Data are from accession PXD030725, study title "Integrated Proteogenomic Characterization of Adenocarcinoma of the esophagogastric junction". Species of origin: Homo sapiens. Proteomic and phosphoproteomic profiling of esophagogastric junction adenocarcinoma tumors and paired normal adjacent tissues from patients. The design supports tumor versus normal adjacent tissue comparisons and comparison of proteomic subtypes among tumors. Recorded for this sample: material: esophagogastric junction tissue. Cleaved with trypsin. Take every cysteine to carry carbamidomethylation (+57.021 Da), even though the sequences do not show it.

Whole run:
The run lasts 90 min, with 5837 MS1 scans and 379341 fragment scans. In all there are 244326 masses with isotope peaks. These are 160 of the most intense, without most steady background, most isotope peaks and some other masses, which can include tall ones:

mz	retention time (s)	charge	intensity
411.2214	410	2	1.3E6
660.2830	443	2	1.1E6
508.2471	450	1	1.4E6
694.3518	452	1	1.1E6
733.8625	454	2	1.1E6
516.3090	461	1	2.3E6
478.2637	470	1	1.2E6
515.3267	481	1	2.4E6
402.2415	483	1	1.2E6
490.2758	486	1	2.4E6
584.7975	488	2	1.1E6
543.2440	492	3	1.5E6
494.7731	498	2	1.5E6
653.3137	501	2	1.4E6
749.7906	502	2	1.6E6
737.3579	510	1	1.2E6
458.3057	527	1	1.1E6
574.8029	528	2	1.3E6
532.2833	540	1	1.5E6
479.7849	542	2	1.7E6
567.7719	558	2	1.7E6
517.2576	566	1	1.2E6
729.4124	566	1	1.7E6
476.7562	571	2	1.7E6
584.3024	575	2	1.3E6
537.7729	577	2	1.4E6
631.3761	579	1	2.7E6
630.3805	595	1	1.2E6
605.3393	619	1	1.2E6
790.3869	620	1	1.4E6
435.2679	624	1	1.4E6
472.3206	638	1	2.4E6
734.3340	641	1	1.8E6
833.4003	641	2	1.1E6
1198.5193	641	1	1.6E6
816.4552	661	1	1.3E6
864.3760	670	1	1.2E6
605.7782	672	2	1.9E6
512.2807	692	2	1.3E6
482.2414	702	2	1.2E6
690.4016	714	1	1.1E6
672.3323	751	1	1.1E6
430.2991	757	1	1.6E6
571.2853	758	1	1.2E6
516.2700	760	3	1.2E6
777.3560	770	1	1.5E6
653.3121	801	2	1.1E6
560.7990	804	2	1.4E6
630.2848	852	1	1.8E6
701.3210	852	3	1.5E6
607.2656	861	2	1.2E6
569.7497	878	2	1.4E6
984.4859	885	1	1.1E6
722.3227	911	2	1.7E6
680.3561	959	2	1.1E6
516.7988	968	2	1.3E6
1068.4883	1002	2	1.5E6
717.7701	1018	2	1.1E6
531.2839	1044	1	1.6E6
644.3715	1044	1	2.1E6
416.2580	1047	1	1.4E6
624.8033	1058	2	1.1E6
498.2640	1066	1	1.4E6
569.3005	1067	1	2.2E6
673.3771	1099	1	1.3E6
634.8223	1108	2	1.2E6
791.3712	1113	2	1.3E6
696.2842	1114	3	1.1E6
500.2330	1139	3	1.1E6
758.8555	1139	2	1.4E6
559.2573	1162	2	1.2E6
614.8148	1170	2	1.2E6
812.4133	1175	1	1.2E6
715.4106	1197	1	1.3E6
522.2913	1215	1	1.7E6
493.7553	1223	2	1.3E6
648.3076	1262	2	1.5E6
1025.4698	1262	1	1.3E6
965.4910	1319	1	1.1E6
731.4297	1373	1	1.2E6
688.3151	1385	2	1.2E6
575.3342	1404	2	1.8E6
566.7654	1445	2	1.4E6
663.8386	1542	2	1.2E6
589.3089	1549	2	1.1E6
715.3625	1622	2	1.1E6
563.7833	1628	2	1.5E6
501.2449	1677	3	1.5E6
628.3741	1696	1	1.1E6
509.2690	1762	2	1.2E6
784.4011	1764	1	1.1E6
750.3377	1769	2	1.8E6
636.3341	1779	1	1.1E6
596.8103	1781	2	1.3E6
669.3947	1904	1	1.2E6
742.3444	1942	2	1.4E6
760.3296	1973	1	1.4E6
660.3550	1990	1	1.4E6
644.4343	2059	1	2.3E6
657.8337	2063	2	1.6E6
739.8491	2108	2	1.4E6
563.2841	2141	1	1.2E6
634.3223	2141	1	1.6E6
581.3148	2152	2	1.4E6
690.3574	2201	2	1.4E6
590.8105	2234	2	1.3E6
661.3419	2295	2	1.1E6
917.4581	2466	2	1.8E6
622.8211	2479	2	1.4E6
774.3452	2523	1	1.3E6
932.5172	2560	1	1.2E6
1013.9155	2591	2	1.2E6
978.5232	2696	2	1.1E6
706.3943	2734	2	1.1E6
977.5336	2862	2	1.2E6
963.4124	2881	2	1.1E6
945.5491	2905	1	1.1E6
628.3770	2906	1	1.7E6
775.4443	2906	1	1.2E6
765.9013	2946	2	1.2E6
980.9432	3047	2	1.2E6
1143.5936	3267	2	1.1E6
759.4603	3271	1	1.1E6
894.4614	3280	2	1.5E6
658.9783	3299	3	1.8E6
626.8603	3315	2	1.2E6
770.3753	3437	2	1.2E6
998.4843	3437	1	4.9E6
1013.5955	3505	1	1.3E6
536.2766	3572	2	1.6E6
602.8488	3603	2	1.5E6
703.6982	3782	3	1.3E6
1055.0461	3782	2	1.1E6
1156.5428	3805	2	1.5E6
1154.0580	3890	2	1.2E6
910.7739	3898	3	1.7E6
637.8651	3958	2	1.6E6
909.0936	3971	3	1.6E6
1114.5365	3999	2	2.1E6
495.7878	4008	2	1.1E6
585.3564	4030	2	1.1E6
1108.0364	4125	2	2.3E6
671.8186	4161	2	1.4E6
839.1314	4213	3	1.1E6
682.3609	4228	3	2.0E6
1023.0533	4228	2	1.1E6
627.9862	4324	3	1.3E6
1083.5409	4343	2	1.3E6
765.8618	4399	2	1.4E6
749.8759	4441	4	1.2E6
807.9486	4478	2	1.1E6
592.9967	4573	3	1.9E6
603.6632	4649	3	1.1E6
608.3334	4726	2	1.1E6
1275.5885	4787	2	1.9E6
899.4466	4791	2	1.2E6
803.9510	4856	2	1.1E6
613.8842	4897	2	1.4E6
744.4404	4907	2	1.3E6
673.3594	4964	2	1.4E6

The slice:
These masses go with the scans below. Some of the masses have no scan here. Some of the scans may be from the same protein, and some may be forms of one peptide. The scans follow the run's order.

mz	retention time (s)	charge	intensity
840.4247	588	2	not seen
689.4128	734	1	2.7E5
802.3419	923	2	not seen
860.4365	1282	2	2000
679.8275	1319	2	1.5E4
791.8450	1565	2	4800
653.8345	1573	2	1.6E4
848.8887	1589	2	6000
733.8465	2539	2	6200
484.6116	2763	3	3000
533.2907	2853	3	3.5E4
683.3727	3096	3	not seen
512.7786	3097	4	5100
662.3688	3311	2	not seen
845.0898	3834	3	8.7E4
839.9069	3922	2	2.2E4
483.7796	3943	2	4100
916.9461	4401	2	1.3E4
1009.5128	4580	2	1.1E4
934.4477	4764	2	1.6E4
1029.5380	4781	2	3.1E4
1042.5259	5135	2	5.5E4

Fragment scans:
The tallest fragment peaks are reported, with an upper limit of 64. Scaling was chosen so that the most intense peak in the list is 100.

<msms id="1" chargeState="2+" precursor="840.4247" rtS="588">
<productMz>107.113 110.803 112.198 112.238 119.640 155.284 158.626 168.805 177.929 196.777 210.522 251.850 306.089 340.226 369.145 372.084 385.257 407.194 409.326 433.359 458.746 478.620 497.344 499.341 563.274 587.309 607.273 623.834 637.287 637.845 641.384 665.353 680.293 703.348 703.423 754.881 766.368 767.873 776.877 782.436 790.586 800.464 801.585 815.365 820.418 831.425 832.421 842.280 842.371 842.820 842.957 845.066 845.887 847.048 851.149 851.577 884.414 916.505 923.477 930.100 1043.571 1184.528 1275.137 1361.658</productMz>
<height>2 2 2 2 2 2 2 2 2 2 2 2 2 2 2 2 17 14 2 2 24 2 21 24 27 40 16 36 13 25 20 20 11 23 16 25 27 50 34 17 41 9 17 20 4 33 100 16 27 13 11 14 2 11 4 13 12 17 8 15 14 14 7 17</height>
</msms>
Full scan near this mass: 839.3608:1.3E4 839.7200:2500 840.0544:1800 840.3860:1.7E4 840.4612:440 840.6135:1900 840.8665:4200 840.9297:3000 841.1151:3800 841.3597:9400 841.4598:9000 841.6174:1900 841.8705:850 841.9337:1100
Annotation: nothing assigned
Leading candidate: none found

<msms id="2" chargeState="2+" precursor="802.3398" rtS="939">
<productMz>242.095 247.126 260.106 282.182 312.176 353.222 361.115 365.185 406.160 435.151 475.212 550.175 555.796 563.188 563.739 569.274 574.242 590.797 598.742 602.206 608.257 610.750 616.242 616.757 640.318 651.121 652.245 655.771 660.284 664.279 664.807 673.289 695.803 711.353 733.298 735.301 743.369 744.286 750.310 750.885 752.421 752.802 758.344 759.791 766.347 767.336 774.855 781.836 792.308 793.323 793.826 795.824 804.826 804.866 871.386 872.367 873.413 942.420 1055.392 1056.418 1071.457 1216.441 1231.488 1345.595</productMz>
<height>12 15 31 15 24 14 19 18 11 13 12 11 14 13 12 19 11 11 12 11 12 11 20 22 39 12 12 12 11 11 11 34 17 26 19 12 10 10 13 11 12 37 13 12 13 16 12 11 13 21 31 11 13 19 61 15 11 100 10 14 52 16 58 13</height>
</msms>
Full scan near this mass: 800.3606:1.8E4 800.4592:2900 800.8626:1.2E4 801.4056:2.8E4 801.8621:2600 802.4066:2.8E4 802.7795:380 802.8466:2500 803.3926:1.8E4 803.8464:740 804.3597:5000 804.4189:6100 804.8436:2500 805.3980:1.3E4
Annotation: 242.095 [b2-H2O], 260.106 [b2], 312.176 [y2], 361.115 [CEA internal], 569.274 [y4], 616.242 [y10++], 640.318 [y5], 664.279 [y11-NH3++], 711.353 [y6], 733.298 [b6], 744.286 [y12-NH3++], 752.802 [y12++], 793.323 [precursor-H2O++], 793.826 [precursor-NH3++], 871.386 [y7], 942.420 [y8], 1071.457 [y9], 1231.488 [y10]
Leading candidate: VCLCEACAAQEHR (confidence 0.99)
Source protein: E3 ubiquitin-protein ligase TRIM47 (TRIM47, Q96LD4)

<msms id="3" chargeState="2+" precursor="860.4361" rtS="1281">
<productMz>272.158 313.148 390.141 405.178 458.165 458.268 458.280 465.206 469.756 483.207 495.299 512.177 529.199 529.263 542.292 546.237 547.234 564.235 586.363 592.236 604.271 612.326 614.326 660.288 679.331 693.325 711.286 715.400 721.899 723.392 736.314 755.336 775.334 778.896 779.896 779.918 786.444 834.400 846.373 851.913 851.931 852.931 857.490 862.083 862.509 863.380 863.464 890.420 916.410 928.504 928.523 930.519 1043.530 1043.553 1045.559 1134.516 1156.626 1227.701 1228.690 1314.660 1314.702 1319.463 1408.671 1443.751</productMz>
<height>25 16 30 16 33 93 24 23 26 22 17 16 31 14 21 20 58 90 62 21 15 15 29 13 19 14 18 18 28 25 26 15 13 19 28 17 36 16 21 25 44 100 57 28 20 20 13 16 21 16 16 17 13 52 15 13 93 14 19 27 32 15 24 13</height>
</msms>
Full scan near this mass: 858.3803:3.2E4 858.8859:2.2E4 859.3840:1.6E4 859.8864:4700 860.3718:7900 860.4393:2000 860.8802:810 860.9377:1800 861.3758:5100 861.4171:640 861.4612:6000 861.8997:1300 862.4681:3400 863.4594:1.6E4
Annotation: 272.158 [SAI internal], 458.268 [y4], 546.237 [b5-H2O], 564.235 [b5], 586.363 [y5], 614.326 [y12++], 660.288 [b6-NH3], 715.400 [y6], 775.334 [b7-NH3], 778.896 [y15++], 786.444 [y7], 846.373 [b8-NH3], 851.931 [precursor-NH3++], 857.490 [y8], 863.380 [b8], 916.410 [b9-H2O], 928.523 [y9], 1043.553 [y10], 1134.516 [b11], 1156.626 [y11], 1314.702 [y13]
Leading candidate: YNQSAIDAAAEKPSVR (confidence 0.99)
Source protein: Branched-chain alpha-ketoacid dehydrogenase kinase (BCKDK, O14874)

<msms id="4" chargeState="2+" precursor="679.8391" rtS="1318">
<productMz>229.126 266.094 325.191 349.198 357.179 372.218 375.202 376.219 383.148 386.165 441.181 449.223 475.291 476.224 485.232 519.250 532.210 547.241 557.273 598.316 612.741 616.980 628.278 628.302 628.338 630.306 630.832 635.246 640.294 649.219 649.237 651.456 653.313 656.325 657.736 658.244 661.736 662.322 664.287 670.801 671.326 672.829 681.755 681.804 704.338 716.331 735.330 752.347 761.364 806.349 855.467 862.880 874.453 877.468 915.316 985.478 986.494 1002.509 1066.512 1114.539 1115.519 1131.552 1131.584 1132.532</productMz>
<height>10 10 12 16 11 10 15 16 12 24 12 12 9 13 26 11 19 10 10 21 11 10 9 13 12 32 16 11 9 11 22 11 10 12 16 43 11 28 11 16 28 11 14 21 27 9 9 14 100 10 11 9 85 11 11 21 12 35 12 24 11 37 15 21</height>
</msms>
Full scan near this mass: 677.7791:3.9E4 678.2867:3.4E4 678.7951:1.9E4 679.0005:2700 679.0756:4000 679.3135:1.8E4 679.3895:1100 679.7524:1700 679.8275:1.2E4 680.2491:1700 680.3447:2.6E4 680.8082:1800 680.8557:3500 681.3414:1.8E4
Annotation: 357.179 [b3], 386.165 [QEQ internal], 485.232 [b4], 557.273 [y10-H2O++], 598.316 [b5], 630.306 [y11++], 671.326 [precursor-NH3++], 704.338 [y6], 752.347 [b7-H2O], 761.364 [y7], 874.453 [y8], 985.478 [y9-NH3], 1002.509 [y9], 1066.512 [b10-NH3], 1114.539 [y10-NH3], 1131.552 [y10]
Leading candidate: VQEQLGN[Deamidated]DVVEK (confidence 0.90)
Source protein: Phosphomannomutase 2 (PMM2, O15305)

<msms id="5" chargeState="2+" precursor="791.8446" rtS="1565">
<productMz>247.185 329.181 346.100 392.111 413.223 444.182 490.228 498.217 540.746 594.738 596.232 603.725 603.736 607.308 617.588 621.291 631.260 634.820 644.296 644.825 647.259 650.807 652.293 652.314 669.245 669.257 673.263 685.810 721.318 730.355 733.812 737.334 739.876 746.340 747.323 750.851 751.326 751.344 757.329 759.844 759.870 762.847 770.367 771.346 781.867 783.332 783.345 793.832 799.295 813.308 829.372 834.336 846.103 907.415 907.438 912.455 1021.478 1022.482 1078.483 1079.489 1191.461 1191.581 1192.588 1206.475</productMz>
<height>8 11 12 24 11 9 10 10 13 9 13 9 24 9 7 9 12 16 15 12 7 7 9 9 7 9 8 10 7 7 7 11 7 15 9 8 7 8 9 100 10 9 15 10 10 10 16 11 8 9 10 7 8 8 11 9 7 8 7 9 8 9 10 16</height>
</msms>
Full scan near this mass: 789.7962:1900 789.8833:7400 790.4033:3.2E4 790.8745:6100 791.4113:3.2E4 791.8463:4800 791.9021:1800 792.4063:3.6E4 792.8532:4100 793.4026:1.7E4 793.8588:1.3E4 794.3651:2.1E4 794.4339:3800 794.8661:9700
Annotation: 392.111 [b3], 498.217 [b5-CH4SO], 594.738 [b10-H2O++], 603.736 [b10++], 607.308 [y5], 652.293 [y11-NH3++], 669.257 [b11++], 759.844 [precursor-CH4SO++], 770.367 [y6], 783.332 [precursor-NH3++], 813.308 [b7], 907.438 [y7], 1021.478 [y8], 1022.482 [y8 isotope], 1078.483 [y9], 1079.489 [y9 isotope], 1191.581 [y10], 1192.588 [y10 isotope], 1206.475 [b10]
Leading candidate: M[Oxidation]DEIGNHYTEMVK (confidence 0.99)
Source protein: Protein POF1B (POF1B, Q8WVV4)

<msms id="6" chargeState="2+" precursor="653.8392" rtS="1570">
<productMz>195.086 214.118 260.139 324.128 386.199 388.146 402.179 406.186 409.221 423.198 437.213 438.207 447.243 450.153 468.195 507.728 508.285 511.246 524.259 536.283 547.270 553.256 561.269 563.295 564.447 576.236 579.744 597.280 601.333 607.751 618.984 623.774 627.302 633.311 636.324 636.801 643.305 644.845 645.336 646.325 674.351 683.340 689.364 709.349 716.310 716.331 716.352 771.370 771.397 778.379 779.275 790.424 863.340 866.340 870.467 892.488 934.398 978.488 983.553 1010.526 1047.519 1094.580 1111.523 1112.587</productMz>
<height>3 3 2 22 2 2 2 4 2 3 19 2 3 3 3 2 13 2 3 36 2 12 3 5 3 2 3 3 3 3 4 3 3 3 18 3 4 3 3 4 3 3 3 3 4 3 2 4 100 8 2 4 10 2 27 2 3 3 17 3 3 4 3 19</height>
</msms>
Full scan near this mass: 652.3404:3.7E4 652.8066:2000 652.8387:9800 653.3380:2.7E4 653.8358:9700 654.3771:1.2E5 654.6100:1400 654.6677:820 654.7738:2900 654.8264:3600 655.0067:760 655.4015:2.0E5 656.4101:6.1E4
Annotation: 195.086 [b2], 324.128 [b3], 386.199 [y6++], 409.221 [a4], 437.213 [b4], 508.285 [a5], 536.283 [b5], 561.269 [y4], 644.845 [precursor-H2O++], 645.336 [precursor-NH3++], 674.351 [y5], 771.397 [y6], 870.467 [y7], 983.553 [y8], 1094.580 [y9-H2O], 1112.587 [y9]
Leading candidate: GHELVPLEQER (confidence 0.99)
Source protein: E3 ubiquitin-protein ligase TRIM47 (TRIM47, Q96LD4)

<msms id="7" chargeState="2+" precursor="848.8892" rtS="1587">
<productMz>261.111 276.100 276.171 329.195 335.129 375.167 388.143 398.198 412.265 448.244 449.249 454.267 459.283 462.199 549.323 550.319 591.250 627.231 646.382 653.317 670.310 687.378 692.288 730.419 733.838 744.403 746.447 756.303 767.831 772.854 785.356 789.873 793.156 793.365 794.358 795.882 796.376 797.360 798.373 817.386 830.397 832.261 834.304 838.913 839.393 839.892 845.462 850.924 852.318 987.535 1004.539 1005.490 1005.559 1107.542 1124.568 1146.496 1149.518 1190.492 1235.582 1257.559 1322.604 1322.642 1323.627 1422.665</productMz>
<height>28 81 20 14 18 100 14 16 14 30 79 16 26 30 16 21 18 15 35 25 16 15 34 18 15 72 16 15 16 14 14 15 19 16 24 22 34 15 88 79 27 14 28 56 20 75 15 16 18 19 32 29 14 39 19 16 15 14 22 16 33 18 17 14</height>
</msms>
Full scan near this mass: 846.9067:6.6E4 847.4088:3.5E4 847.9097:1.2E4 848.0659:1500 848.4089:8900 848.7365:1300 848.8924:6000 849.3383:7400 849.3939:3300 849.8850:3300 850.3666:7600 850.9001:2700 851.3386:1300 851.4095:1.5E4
Annotation: 276.100 [b2], 375.167 [b3], 462.199 [b4], 591.250 [b5], 687.378 [y6], 692.288 [b6], 744.403 [y7], 834.304 [b7-H2O], 839.892 [precursor-H2O++], 845.462 [y8], 852.318 [b7], 1005.490 [y9], 1235.582 [y11], 1322.604 [y12]
Leading candidate: M[Oxidation]QVSETCTGPMLQAK (confidence 0.99)
Source protein: Protein POF1B (POF1B, Q8WVV4)

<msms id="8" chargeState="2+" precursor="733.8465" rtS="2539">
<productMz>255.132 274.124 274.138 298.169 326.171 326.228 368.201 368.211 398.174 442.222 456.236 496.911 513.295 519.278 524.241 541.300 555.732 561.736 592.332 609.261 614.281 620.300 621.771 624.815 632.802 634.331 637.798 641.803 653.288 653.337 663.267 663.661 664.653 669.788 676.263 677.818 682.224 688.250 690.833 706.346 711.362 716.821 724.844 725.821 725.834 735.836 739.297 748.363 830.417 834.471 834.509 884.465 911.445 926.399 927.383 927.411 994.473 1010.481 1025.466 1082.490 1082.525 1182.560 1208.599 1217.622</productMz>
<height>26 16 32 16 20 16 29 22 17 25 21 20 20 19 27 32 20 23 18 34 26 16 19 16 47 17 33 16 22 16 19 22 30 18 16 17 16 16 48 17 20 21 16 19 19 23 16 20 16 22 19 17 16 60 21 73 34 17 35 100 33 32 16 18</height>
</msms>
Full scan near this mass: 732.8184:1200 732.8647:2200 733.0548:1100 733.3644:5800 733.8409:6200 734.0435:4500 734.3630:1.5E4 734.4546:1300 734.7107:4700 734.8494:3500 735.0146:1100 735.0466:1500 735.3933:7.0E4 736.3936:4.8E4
Annotation: 442.222 [b5], 524.241 [y4], 541.300 [b6], 632.802 [y11-H2O++], 641.803 [y11++], 653.288 [y5], 724.844 [precursor-H2O++], 748.363 [y6-H2O], 926.399 [y7], 1025.466 [y8], 1082.490 [y9]
Leading candidate: SPTVGVCLEYADR (confidence 0.99)
Source protein: E3 ubiquitin-protein ligase TRIM47 (TRIM47, Q96LD4)

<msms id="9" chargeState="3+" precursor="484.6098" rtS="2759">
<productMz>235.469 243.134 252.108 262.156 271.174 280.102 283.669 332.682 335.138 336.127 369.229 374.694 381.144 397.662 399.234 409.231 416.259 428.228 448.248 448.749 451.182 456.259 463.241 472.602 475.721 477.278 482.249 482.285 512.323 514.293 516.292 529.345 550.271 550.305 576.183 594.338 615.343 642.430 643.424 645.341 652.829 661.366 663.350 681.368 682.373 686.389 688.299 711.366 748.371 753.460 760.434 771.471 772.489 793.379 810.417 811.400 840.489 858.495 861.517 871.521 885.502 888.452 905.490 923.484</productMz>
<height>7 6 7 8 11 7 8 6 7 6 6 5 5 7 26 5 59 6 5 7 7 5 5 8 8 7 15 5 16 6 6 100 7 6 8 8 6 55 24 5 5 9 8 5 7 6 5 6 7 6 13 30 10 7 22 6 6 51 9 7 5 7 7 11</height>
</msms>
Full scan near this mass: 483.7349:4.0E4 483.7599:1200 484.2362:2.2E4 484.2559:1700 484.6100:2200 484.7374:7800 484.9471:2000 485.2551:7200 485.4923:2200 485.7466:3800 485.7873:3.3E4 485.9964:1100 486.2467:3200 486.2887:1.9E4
Annotation: 243.134 [EL internal], 252.108 [NH internal], 271.174 [y2-NH3], 399.234 [y3-NH3], 416.259 [y3], 463.241 [b4-H2O], 512.323 [y4-NH3], 529.345 [y4], 594.338 [b5], 642.430 [y5], 663.350 [b6-H2O], 681.368 [b6], 753.460 [y6-H2O], 771.471 [y6], 793.379 [b7-NH3], 810.417 [b7], 840.489 [y7-H2O], 858.495 [y7], 905.490 [b8-H2O], 923.484 [b8]
Leading candidate: KNHTLSELLQLR (confidence 0.90)
Source protein: E3 ubiquitin-protein ligase TRIM47 (TRIM47, Q96LD4)

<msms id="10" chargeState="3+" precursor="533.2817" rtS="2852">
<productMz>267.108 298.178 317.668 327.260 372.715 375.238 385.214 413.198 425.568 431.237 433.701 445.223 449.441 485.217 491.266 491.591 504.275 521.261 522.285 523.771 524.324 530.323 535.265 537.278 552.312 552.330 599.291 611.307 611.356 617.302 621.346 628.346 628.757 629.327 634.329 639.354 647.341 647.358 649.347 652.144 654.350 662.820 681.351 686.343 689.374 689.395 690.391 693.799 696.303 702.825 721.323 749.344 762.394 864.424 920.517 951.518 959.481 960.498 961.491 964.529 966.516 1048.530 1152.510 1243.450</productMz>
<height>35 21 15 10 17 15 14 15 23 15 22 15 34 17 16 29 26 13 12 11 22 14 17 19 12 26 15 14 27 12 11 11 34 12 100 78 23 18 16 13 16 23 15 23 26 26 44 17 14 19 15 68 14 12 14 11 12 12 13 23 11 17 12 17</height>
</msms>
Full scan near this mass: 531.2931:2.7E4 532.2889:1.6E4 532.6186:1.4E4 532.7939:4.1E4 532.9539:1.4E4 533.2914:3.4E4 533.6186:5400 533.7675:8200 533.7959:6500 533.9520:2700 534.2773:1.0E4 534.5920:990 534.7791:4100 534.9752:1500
Annotation: 298.178 [SPI internal], 317.668 [y5++], 522.285 [b11-H2O++], 523.771 [y9++], 537.278 [y4], 552.330 [b6], 599.291 [y11-NH3++], 611.356 [a7], 617.302 [y5-NH3], 621.346 [b7-H2O], 634.329 [y5], 639.354 [b7], 749.344 [y6], 959.481 [y8], 964.529 [b10]
Leading candidate: RGGIPASPIDPFQSR (confidence 0.90)
Source protein: E3 ubiquitin-protein ligase TRIM47 (TRIM47, Q96LD4)

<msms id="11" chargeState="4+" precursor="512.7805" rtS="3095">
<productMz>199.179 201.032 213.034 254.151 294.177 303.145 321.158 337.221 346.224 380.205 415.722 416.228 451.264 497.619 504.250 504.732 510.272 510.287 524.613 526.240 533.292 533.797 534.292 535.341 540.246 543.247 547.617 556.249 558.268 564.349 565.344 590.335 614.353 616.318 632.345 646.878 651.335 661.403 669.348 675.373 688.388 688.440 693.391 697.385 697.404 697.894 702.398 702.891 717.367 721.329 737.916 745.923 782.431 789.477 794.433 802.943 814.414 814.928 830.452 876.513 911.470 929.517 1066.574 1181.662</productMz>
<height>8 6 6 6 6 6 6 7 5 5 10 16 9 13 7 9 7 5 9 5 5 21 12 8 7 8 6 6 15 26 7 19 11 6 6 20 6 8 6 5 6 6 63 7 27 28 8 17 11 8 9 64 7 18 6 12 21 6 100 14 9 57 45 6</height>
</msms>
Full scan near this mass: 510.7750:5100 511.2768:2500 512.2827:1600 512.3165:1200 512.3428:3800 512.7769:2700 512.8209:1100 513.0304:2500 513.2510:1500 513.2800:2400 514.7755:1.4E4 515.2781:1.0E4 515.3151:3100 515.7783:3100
Annotation: 199.179 [a2], 415.722 [y6++], 451.264 [y3], 497.619 [y12+++], 533.292 [b14+++], 533.797 [y8++], 558.268 [b5], 564.349 [y4], 590.335 [y9++], 646.878 [y10++], 661.403 [PTILHV internal], 669.348 [b12-H2O++], 675.373 [y5-H2O], 688.388 [y11-H2O++], 693.391 [y5], 697.404 [y11++], 745.923 [y12++], 794.433 [y13-NH3++], 802.943 [y13++], 830.452 [y6], 911.470 [y15++], 929.517 [y7], 1066.574 [y8]
Leading candidate: IIGCNPTILHVHELYIR (confidence 0.99)
Source protein: Branched-chain alpha-ketoacid dehydrogenase kinase (BCKDK, O14874)

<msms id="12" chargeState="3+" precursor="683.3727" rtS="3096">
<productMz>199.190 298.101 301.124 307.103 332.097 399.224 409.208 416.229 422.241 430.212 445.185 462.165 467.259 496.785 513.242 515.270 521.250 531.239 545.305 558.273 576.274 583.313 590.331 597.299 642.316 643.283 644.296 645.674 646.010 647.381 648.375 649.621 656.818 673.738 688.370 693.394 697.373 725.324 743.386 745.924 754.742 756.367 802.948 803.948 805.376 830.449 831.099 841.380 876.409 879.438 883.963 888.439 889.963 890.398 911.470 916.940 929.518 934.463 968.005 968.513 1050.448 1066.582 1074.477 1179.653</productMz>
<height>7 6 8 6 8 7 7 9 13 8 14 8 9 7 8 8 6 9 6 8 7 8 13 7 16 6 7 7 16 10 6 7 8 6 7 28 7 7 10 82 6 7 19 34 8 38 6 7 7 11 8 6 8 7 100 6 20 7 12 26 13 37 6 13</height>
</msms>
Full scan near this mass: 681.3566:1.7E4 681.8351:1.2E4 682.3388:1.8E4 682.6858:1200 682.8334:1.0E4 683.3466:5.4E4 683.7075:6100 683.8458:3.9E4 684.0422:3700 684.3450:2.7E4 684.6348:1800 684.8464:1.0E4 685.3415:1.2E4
Same neutral mass as scan 11, at another charge and at about the same time. The peaks in common include that scan's y5, y6, y7, y8, y9++, y12++, y13++ and y15++.
Annotation: 445.185 [IGCN internal], 558.273 [b5], 590.331 [y9++], 645.674 [y16+++], 646.010 [y16+++ isotope], 693.394 [y5], 745.924 [y12++], 756.367 [b7], 802.948 [y13++], 830.449 [y6], 911.470 [y15++], 929.518 [y7], 968.005 [y16++], 968.513 [y16++ isotope], 1066.582 [y8], 1179.653 [y9]
Leading candidate: IIGCNPTILHVHELYIR (confidence 0.99)
Source protein: Branched-chain alpha-ketoacid dehydrogenase kinase (BCKDK, O14874)

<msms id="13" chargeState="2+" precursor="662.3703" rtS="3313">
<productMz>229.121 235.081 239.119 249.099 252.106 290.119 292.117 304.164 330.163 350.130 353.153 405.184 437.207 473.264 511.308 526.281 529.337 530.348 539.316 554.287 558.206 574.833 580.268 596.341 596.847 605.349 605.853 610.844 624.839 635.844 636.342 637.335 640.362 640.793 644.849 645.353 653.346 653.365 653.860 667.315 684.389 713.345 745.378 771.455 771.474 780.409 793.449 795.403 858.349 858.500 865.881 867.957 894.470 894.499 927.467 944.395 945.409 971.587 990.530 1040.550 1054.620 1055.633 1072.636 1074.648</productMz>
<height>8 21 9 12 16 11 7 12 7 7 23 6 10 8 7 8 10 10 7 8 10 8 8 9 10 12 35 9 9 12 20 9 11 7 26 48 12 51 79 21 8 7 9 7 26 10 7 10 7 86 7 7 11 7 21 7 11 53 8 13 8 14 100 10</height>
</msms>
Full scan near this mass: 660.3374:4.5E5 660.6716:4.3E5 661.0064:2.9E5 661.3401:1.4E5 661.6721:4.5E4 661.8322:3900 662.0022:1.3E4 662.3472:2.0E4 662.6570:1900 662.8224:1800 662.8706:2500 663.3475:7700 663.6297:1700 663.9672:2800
Relative to scan 9, the neutral mass is about 128.08 Da lighter. The peaks in common include that scan's y4, y6 and y7. Shifted by that mass: that scan's b8 to 795.403 (b7 here).
Annotation: 235.081 [b2-NH3], 252.106 [b2], 330.163 [LSE internal], 353.153 [b3], 529.337 [y4], 596.341 [y10-H2O++], 596.847 [y10-NH3++], 605.349 [y10++], 653.365 [precursor-H2O++], 653.860 [precursor-NH3++], 771.474 [y6], 795.403 [b7], 858.500 [y7], 971.587 [y8], 1054.620 [y9-H2O], 1072.636 [y9]
Leading candidate: NHTLSELLQLR (confidence 0.99)
Source protein: E3 ubiquitin-protein ligase TRIM47 (TRIM47, Q96LD4)

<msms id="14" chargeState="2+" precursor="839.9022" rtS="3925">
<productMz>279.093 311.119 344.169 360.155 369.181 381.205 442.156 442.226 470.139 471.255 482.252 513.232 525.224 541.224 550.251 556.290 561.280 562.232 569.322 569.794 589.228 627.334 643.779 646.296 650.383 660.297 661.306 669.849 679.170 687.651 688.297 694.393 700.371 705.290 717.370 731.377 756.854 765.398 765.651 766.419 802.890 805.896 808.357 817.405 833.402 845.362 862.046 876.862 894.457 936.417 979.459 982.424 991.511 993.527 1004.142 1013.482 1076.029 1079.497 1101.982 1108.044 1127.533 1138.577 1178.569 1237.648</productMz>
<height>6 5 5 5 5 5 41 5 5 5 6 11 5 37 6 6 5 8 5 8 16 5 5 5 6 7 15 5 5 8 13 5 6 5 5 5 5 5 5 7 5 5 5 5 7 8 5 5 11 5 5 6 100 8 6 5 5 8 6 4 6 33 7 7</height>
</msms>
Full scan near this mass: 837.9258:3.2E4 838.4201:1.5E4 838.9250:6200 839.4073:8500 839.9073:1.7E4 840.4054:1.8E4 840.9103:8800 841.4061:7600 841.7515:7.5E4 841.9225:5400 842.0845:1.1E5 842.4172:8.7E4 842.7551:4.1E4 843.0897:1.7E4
Annotation: 279.093 [b2], 442.156 [b3], 513.232 [a4], 541.224 [b4], 561.280 [y10-NH3++], 569.794 [y10++], 650.383 [y6], 688.297 [b5], 894.457 [y8], 991.511 [y9], 1138.577 [y10], 1237.648 [y11]
Leading candidate: YDYVFPEN[Deamidated]GLVAYK (confidence 0.85)
Source protein: Phosphomannomutase 2 (PMM2, O15305)

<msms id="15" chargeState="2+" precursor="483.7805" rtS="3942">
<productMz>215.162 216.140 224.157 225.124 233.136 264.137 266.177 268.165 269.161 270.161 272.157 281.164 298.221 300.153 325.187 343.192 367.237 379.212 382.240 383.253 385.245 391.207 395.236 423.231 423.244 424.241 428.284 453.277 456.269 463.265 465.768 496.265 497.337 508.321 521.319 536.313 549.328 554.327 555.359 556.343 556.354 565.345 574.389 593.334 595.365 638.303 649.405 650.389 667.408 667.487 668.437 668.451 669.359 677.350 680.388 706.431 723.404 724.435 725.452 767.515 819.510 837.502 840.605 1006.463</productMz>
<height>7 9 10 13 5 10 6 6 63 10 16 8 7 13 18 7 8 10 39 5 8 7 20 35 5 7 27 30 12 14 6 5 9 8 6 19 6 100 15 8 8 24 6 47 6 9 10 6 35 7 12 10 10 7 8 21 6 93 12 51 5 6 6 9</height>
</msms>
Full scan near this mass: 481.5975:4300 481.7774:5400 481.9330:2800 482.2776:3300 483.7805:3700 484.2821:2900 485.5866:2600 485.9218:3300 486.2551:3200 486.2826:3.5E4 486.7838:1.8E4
Annotation: 225.124 [b2-H2O], 269.161 [y2], 272.157 [a3], 300.153 [b3], 382.240 [y3], 385.245 [LGIT internal], 395.236 [b4-H2O], 423.231 [TALH internal], 453.277 [y4], 496.265 [b5-H2O], 536.313 [y5-H2O], 554.327 [y5], 649.405 [y6-H2O], 667.408 [y6], 680.388 [b7-H2O], 706.431 [y7-H2O], 724.435 [y7], 819.510 [y8-H2O], 837.502 [y8]
Leading candidate: ELGITALHI (confidence 0.99)
Source protein: Small ribosomal subunit protein uS11 (RPS14, P62263)

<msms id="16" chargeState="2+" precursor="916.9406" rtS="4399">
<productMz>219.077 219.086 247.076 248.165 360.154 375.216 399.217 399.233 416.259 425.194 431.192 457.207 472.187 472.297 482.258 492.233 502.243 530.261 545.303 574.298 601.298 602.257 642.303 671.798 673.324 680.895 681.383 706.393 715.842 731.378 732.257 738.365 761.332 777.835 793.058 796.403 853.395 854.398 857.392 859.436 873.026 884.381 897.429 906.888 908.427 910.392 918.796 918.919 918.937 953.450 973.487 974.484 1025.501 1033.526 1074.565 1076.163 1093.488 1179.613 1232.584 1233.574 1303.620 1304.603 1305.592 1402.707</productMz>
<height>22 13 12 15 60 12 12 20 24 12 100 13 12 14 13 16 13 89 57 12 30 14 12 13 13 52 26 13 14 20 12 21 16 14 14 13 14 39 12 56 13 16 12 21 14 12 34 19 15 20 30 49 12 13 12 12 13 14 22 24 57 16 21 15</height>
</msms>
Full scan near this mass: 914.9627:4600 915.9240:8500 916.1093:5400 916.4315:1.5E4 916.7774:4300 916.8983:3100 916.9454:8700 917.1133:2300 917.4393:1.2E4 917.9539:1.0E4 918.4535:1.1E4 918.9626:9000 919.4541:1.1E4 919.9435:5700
Annotation: 219.077 [a2], 247.076 [b2], 360.154 [b3], 399.233 [y3-NH3], 416.259 [y3], 431.192 [b4], 530.261 [b5], 545.303 [y4], 601.298 [b6], 731.378 [y5], 761.332 [b7], 859.436 [y6], 908.427 [precursor-NH3++], 973.487 [y7], 1232.584 [y9], 1303.620 [y10], 1402.707 [y11]
Leading candidate: DMLAVACVNQWEQLR (confidence 0.99)
Source protein: E3 ubiquitin-protein ligase TRIM47 (TRIM47, Q96LD4)

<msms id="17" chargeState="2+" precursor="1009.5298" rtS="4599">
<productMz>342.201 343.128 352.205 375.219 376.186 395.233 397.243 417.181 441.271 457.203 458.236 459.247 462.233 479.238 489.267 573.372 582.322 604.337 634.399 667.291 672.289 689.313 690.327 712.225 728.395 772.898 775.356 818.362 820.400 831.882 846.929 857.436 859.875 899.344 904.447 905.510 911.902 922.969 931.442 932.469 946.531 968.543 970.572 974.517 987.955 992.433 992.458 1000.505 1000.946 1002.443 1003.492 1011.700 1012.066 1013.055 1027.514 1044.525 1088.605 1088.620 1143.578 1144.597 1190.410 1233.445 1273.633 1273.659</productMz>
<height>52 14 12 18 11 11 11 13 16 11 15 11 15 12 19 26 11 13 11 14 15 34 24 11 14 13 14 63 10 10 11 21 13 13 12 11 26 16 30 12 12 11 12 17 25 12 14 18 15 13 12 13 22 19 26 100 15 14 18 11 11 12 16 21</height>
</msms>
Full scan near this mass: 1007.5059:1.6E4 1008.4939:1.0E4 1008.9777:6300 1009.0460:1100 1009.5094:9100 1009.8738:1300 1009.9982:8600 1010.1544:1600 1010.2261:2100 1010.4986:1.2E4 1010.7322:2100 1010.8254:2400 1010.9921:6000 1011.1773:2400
Annotation: 342.201 [b3], 376.186 [EVF internal], 441.271 [b4], 672.289 [y6-NH3], 689.313 [y6], 728.395 [b7-H2O], 818.362 [y7], 857.436 [b8-H2O], 931.442 [y8], 974.517 [b9], 1000.505 [precursor-H2O++], 1027.514 [y9-NH3], 1044.525 [y9], 1143.578 [y10]
Leading candidate: IVEVFGTEVLLEN[Deamidated]GDINR (confidence 0.55); or IVEVFGTEVLLENGDIN[Deamidated]R (confidence 0.25)
Source protein: Dephospho-CoA kinase domain-containing protein (DCAKD, Q8WVC6), if the peptide is right

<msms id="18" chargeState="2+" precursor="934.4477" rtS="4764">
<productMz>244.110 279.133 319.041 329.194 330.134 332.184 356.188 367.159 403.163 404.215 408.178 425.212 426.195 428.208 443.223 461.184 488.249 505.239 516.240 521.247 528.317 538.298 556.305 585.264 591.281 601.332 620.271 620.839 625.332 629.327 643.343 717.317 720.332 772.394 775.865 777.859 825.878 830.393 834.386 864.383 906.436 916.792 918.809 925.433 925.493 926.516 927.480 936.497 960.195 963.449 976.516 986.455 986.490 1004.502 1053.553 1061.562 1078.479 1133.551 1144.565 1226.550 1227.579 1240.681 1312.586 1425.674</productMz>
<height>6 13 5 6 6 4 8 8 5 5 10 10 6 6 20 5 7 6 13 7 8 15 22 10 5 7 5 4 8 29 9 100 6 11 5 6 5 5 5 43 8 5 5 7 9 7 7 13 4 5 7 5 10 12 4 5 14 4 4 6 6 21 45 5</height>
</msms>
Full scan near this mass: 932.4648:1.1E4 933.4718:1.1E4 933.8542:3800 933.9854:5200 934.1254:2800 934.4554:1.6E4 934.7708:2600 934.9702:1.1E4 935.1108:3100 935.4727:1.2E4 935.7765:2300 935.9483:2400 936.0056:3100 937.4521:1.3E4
Annotation: 425.212 [b5-H2O], 426.195 [b5-NH3], 443.223 [b5], 505.239 [y4], 538.298 [b6-H2O], 556.305 [b6], 620.271 [y5], 625.332 [b7-H2O], 643.343 [b7], 717.317 [y6], 772.394 [b8-H2O], 825.878 [y15-NH3++], 834.386 [y15++], 864.383 [y7], 925.433 [precursor-H2O++], 963.449 [y8], 986.490 [b10-H2O], 1004.502 [b10], 1078.479 [y9], 1133.551 [b11-H2O], 1312.586 [y11], 1425.674 [y12]
Leading candidate: SIGGQISFDVFPDGWDK (confidence 0.99)
Source protein: Phosphomannomutase 2 (PMM2, O15305)

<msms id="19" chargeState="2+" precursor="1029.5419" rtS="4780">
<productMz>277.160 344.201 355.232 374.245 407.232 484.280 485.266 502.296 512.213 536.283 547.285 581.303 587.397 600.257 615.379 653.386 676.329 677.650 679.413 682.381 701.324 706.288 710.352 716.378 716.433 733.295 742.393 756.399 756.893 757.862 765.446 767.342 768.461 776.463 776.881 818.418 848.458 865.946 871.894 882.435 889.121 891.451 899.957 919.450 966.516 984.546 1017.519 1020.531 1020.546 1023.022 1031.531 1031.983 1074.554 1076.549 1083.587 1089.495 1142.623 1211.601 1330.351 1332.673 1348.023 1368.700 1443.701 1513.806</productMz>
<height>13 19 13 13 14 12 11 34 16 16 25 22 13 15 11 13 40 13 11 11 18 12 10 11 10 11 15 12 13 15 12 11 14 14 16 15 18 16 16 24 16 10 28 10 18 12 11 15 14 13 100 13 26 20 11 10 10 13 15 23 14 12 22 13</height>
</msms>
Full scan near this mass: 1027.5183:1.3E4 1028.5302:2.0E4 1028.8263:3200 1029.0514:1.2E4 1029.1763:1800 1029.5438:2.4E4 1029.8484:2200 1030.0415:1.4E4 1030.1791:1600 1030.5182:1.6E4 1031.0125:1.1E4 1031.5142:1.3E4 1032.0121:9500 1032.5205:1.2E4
Annotation: 355.232 [LQL internal], 502.296 [b4], 547.285 [y4], 615.379 [b5], 676.329 [y5], 756.399 [b13++], 756.893 [b13++ isotope], 966.516 [b8-H2O], 984.546 [b8], 1017.519 [y8], 1020.531 [precursor-H2O++], 1074.554 [y9], 1211.601 [y10], 1443.701 [y12]
Leading candidate: FLQLLMTHGVLEEWDVK (confidence 0.90)
Source protein: Non-structural maintenance of chromosomes element 1 homolog (NSMCE1, Q8WV22)

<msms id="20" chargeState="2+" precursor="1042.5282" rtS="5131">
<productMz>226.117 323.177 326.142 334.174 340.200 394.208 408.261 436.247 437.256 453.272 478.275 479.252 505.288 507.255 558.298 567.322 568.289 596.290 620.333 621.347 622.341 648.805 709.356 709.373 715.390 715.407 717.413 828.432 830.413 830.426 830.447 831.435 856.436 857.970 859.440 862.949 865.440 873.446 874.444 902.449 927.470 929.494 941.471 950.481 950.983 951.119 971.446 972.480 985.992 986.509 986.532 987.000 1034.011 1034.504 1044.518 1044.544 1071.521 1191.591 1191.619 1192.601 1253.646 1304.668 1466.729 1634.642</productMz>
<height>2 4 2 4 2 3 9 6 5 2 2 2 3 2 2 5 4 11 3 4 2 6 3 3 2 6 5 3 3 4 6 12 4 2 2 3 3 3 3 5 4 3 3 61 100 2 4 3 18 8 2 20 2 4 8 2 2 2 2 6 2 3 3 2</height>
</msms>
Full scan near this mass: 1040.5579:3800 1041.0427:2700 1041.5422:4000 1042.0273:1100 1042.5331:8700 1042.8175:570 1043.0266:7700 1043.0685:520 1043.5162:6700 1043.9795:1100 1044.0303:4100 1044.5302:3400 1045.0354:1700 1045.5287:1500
Annotation: 226.117 [APG internal], 507.255 [b6], 620.333 [b7], 715.407 [y7], 830.447 [y8], 873.446 [y16++], 929.494 [y9], 941.471 [y18-H2O++], 950.481 [y18++], 950.983 [y18++ isotope], 985.992 [y19++], 1034.011 [precursor-NH3++], 1034.504 [precursor-NH3++ isotope], 1044.544 [y10], 1191.591 [y11], 1304.668 [y12]
Leading candidate: [Acetyl]-AAPGPALCLFDVDGTLTAPR (confidence 0.99)
Source protein: Phosphomannomutase 2 (PMM2, O15305)

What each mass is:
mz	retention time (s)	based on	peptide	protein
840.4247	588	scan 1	unassigned	-
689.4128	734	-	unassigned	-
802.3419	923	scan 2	VCLCEACAAQEHR	TRIM47
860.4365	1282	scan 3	YNQSAIDAAAEKPSVR	BCKDK
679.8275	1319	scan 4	VQEQLGN[Deamidated]DVVEK	PMM2
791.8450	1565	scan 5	M[Oxidation]DEIGNHYTEMVK	POF1B
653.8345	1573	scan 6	GHELVPLEQER	TRIM47
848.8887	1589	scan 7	M[Oxidation]QVSETCTGPMLQAK	POF1B
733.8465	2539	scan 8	SPTVGVCLEYADR	TRIM47
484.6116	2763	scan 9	KNHTLSELLQLR	TRIM47
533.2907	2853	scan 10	RGGIPASPIDPFQSR	TRIM47
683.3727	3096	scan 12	IIGCNPTILHVHELYIR	BCKDK
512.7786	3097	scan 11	IIGCNPTILHVHELYIR	BCKDK
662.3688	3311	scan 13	NHTLSELLQLR	TRIM47
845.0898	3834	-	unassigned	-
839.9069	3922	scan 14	YDYVFPEN[Deamidated]GLVAYK	PMM2
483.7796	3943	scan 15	ELGITALHI	RPS14
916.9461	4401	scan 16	DMLAVACVNQWEQLR	TRIM47
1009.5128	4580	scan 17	IVEVFGTEVLLEN[Deamidated]GDINR (uncertain)	DCAKD, if the peptide is right
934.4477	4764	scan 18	SIGGQISFDVFPDGWDK	PMM2
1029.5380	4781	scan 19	FLQLLMTHGVLEEWDVK	NSMCE1
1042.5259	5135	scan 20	[Acetyl]-AAPGPALCLFDVDGTLTAPR	PMM2

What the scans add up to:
- Scans 2, 6, 8, 9, 10, 13 and 16: 7 peptides of E3 ubiquitin-protein ligase TRIM47 (TRIM47, Q96LD4). These scans cover residues 69-80, 198-221, 371-385, 545-557 and 582-596 of its 638 residues.
- Scans 3, 11 and 12: 2 peptides of Branched-chain alpha-ketoacid dehydrogenase kinase (BCKDK, O14874). These scans cover residues 54-69 and 115-131 of its 412 residues.
- Scans 4, 14, 18 and 20: 4 peptides of Phosphomannomutase 2 (PMM2, O15305). These scans cover residues 2-21, 52-77 and 173-189 of its 246 residues.
- Scans 5 and 7: 2 peptides of Protein POF1B (POF1B, Q8WVV4). These scans cover residues 438-465 of its 589 residues.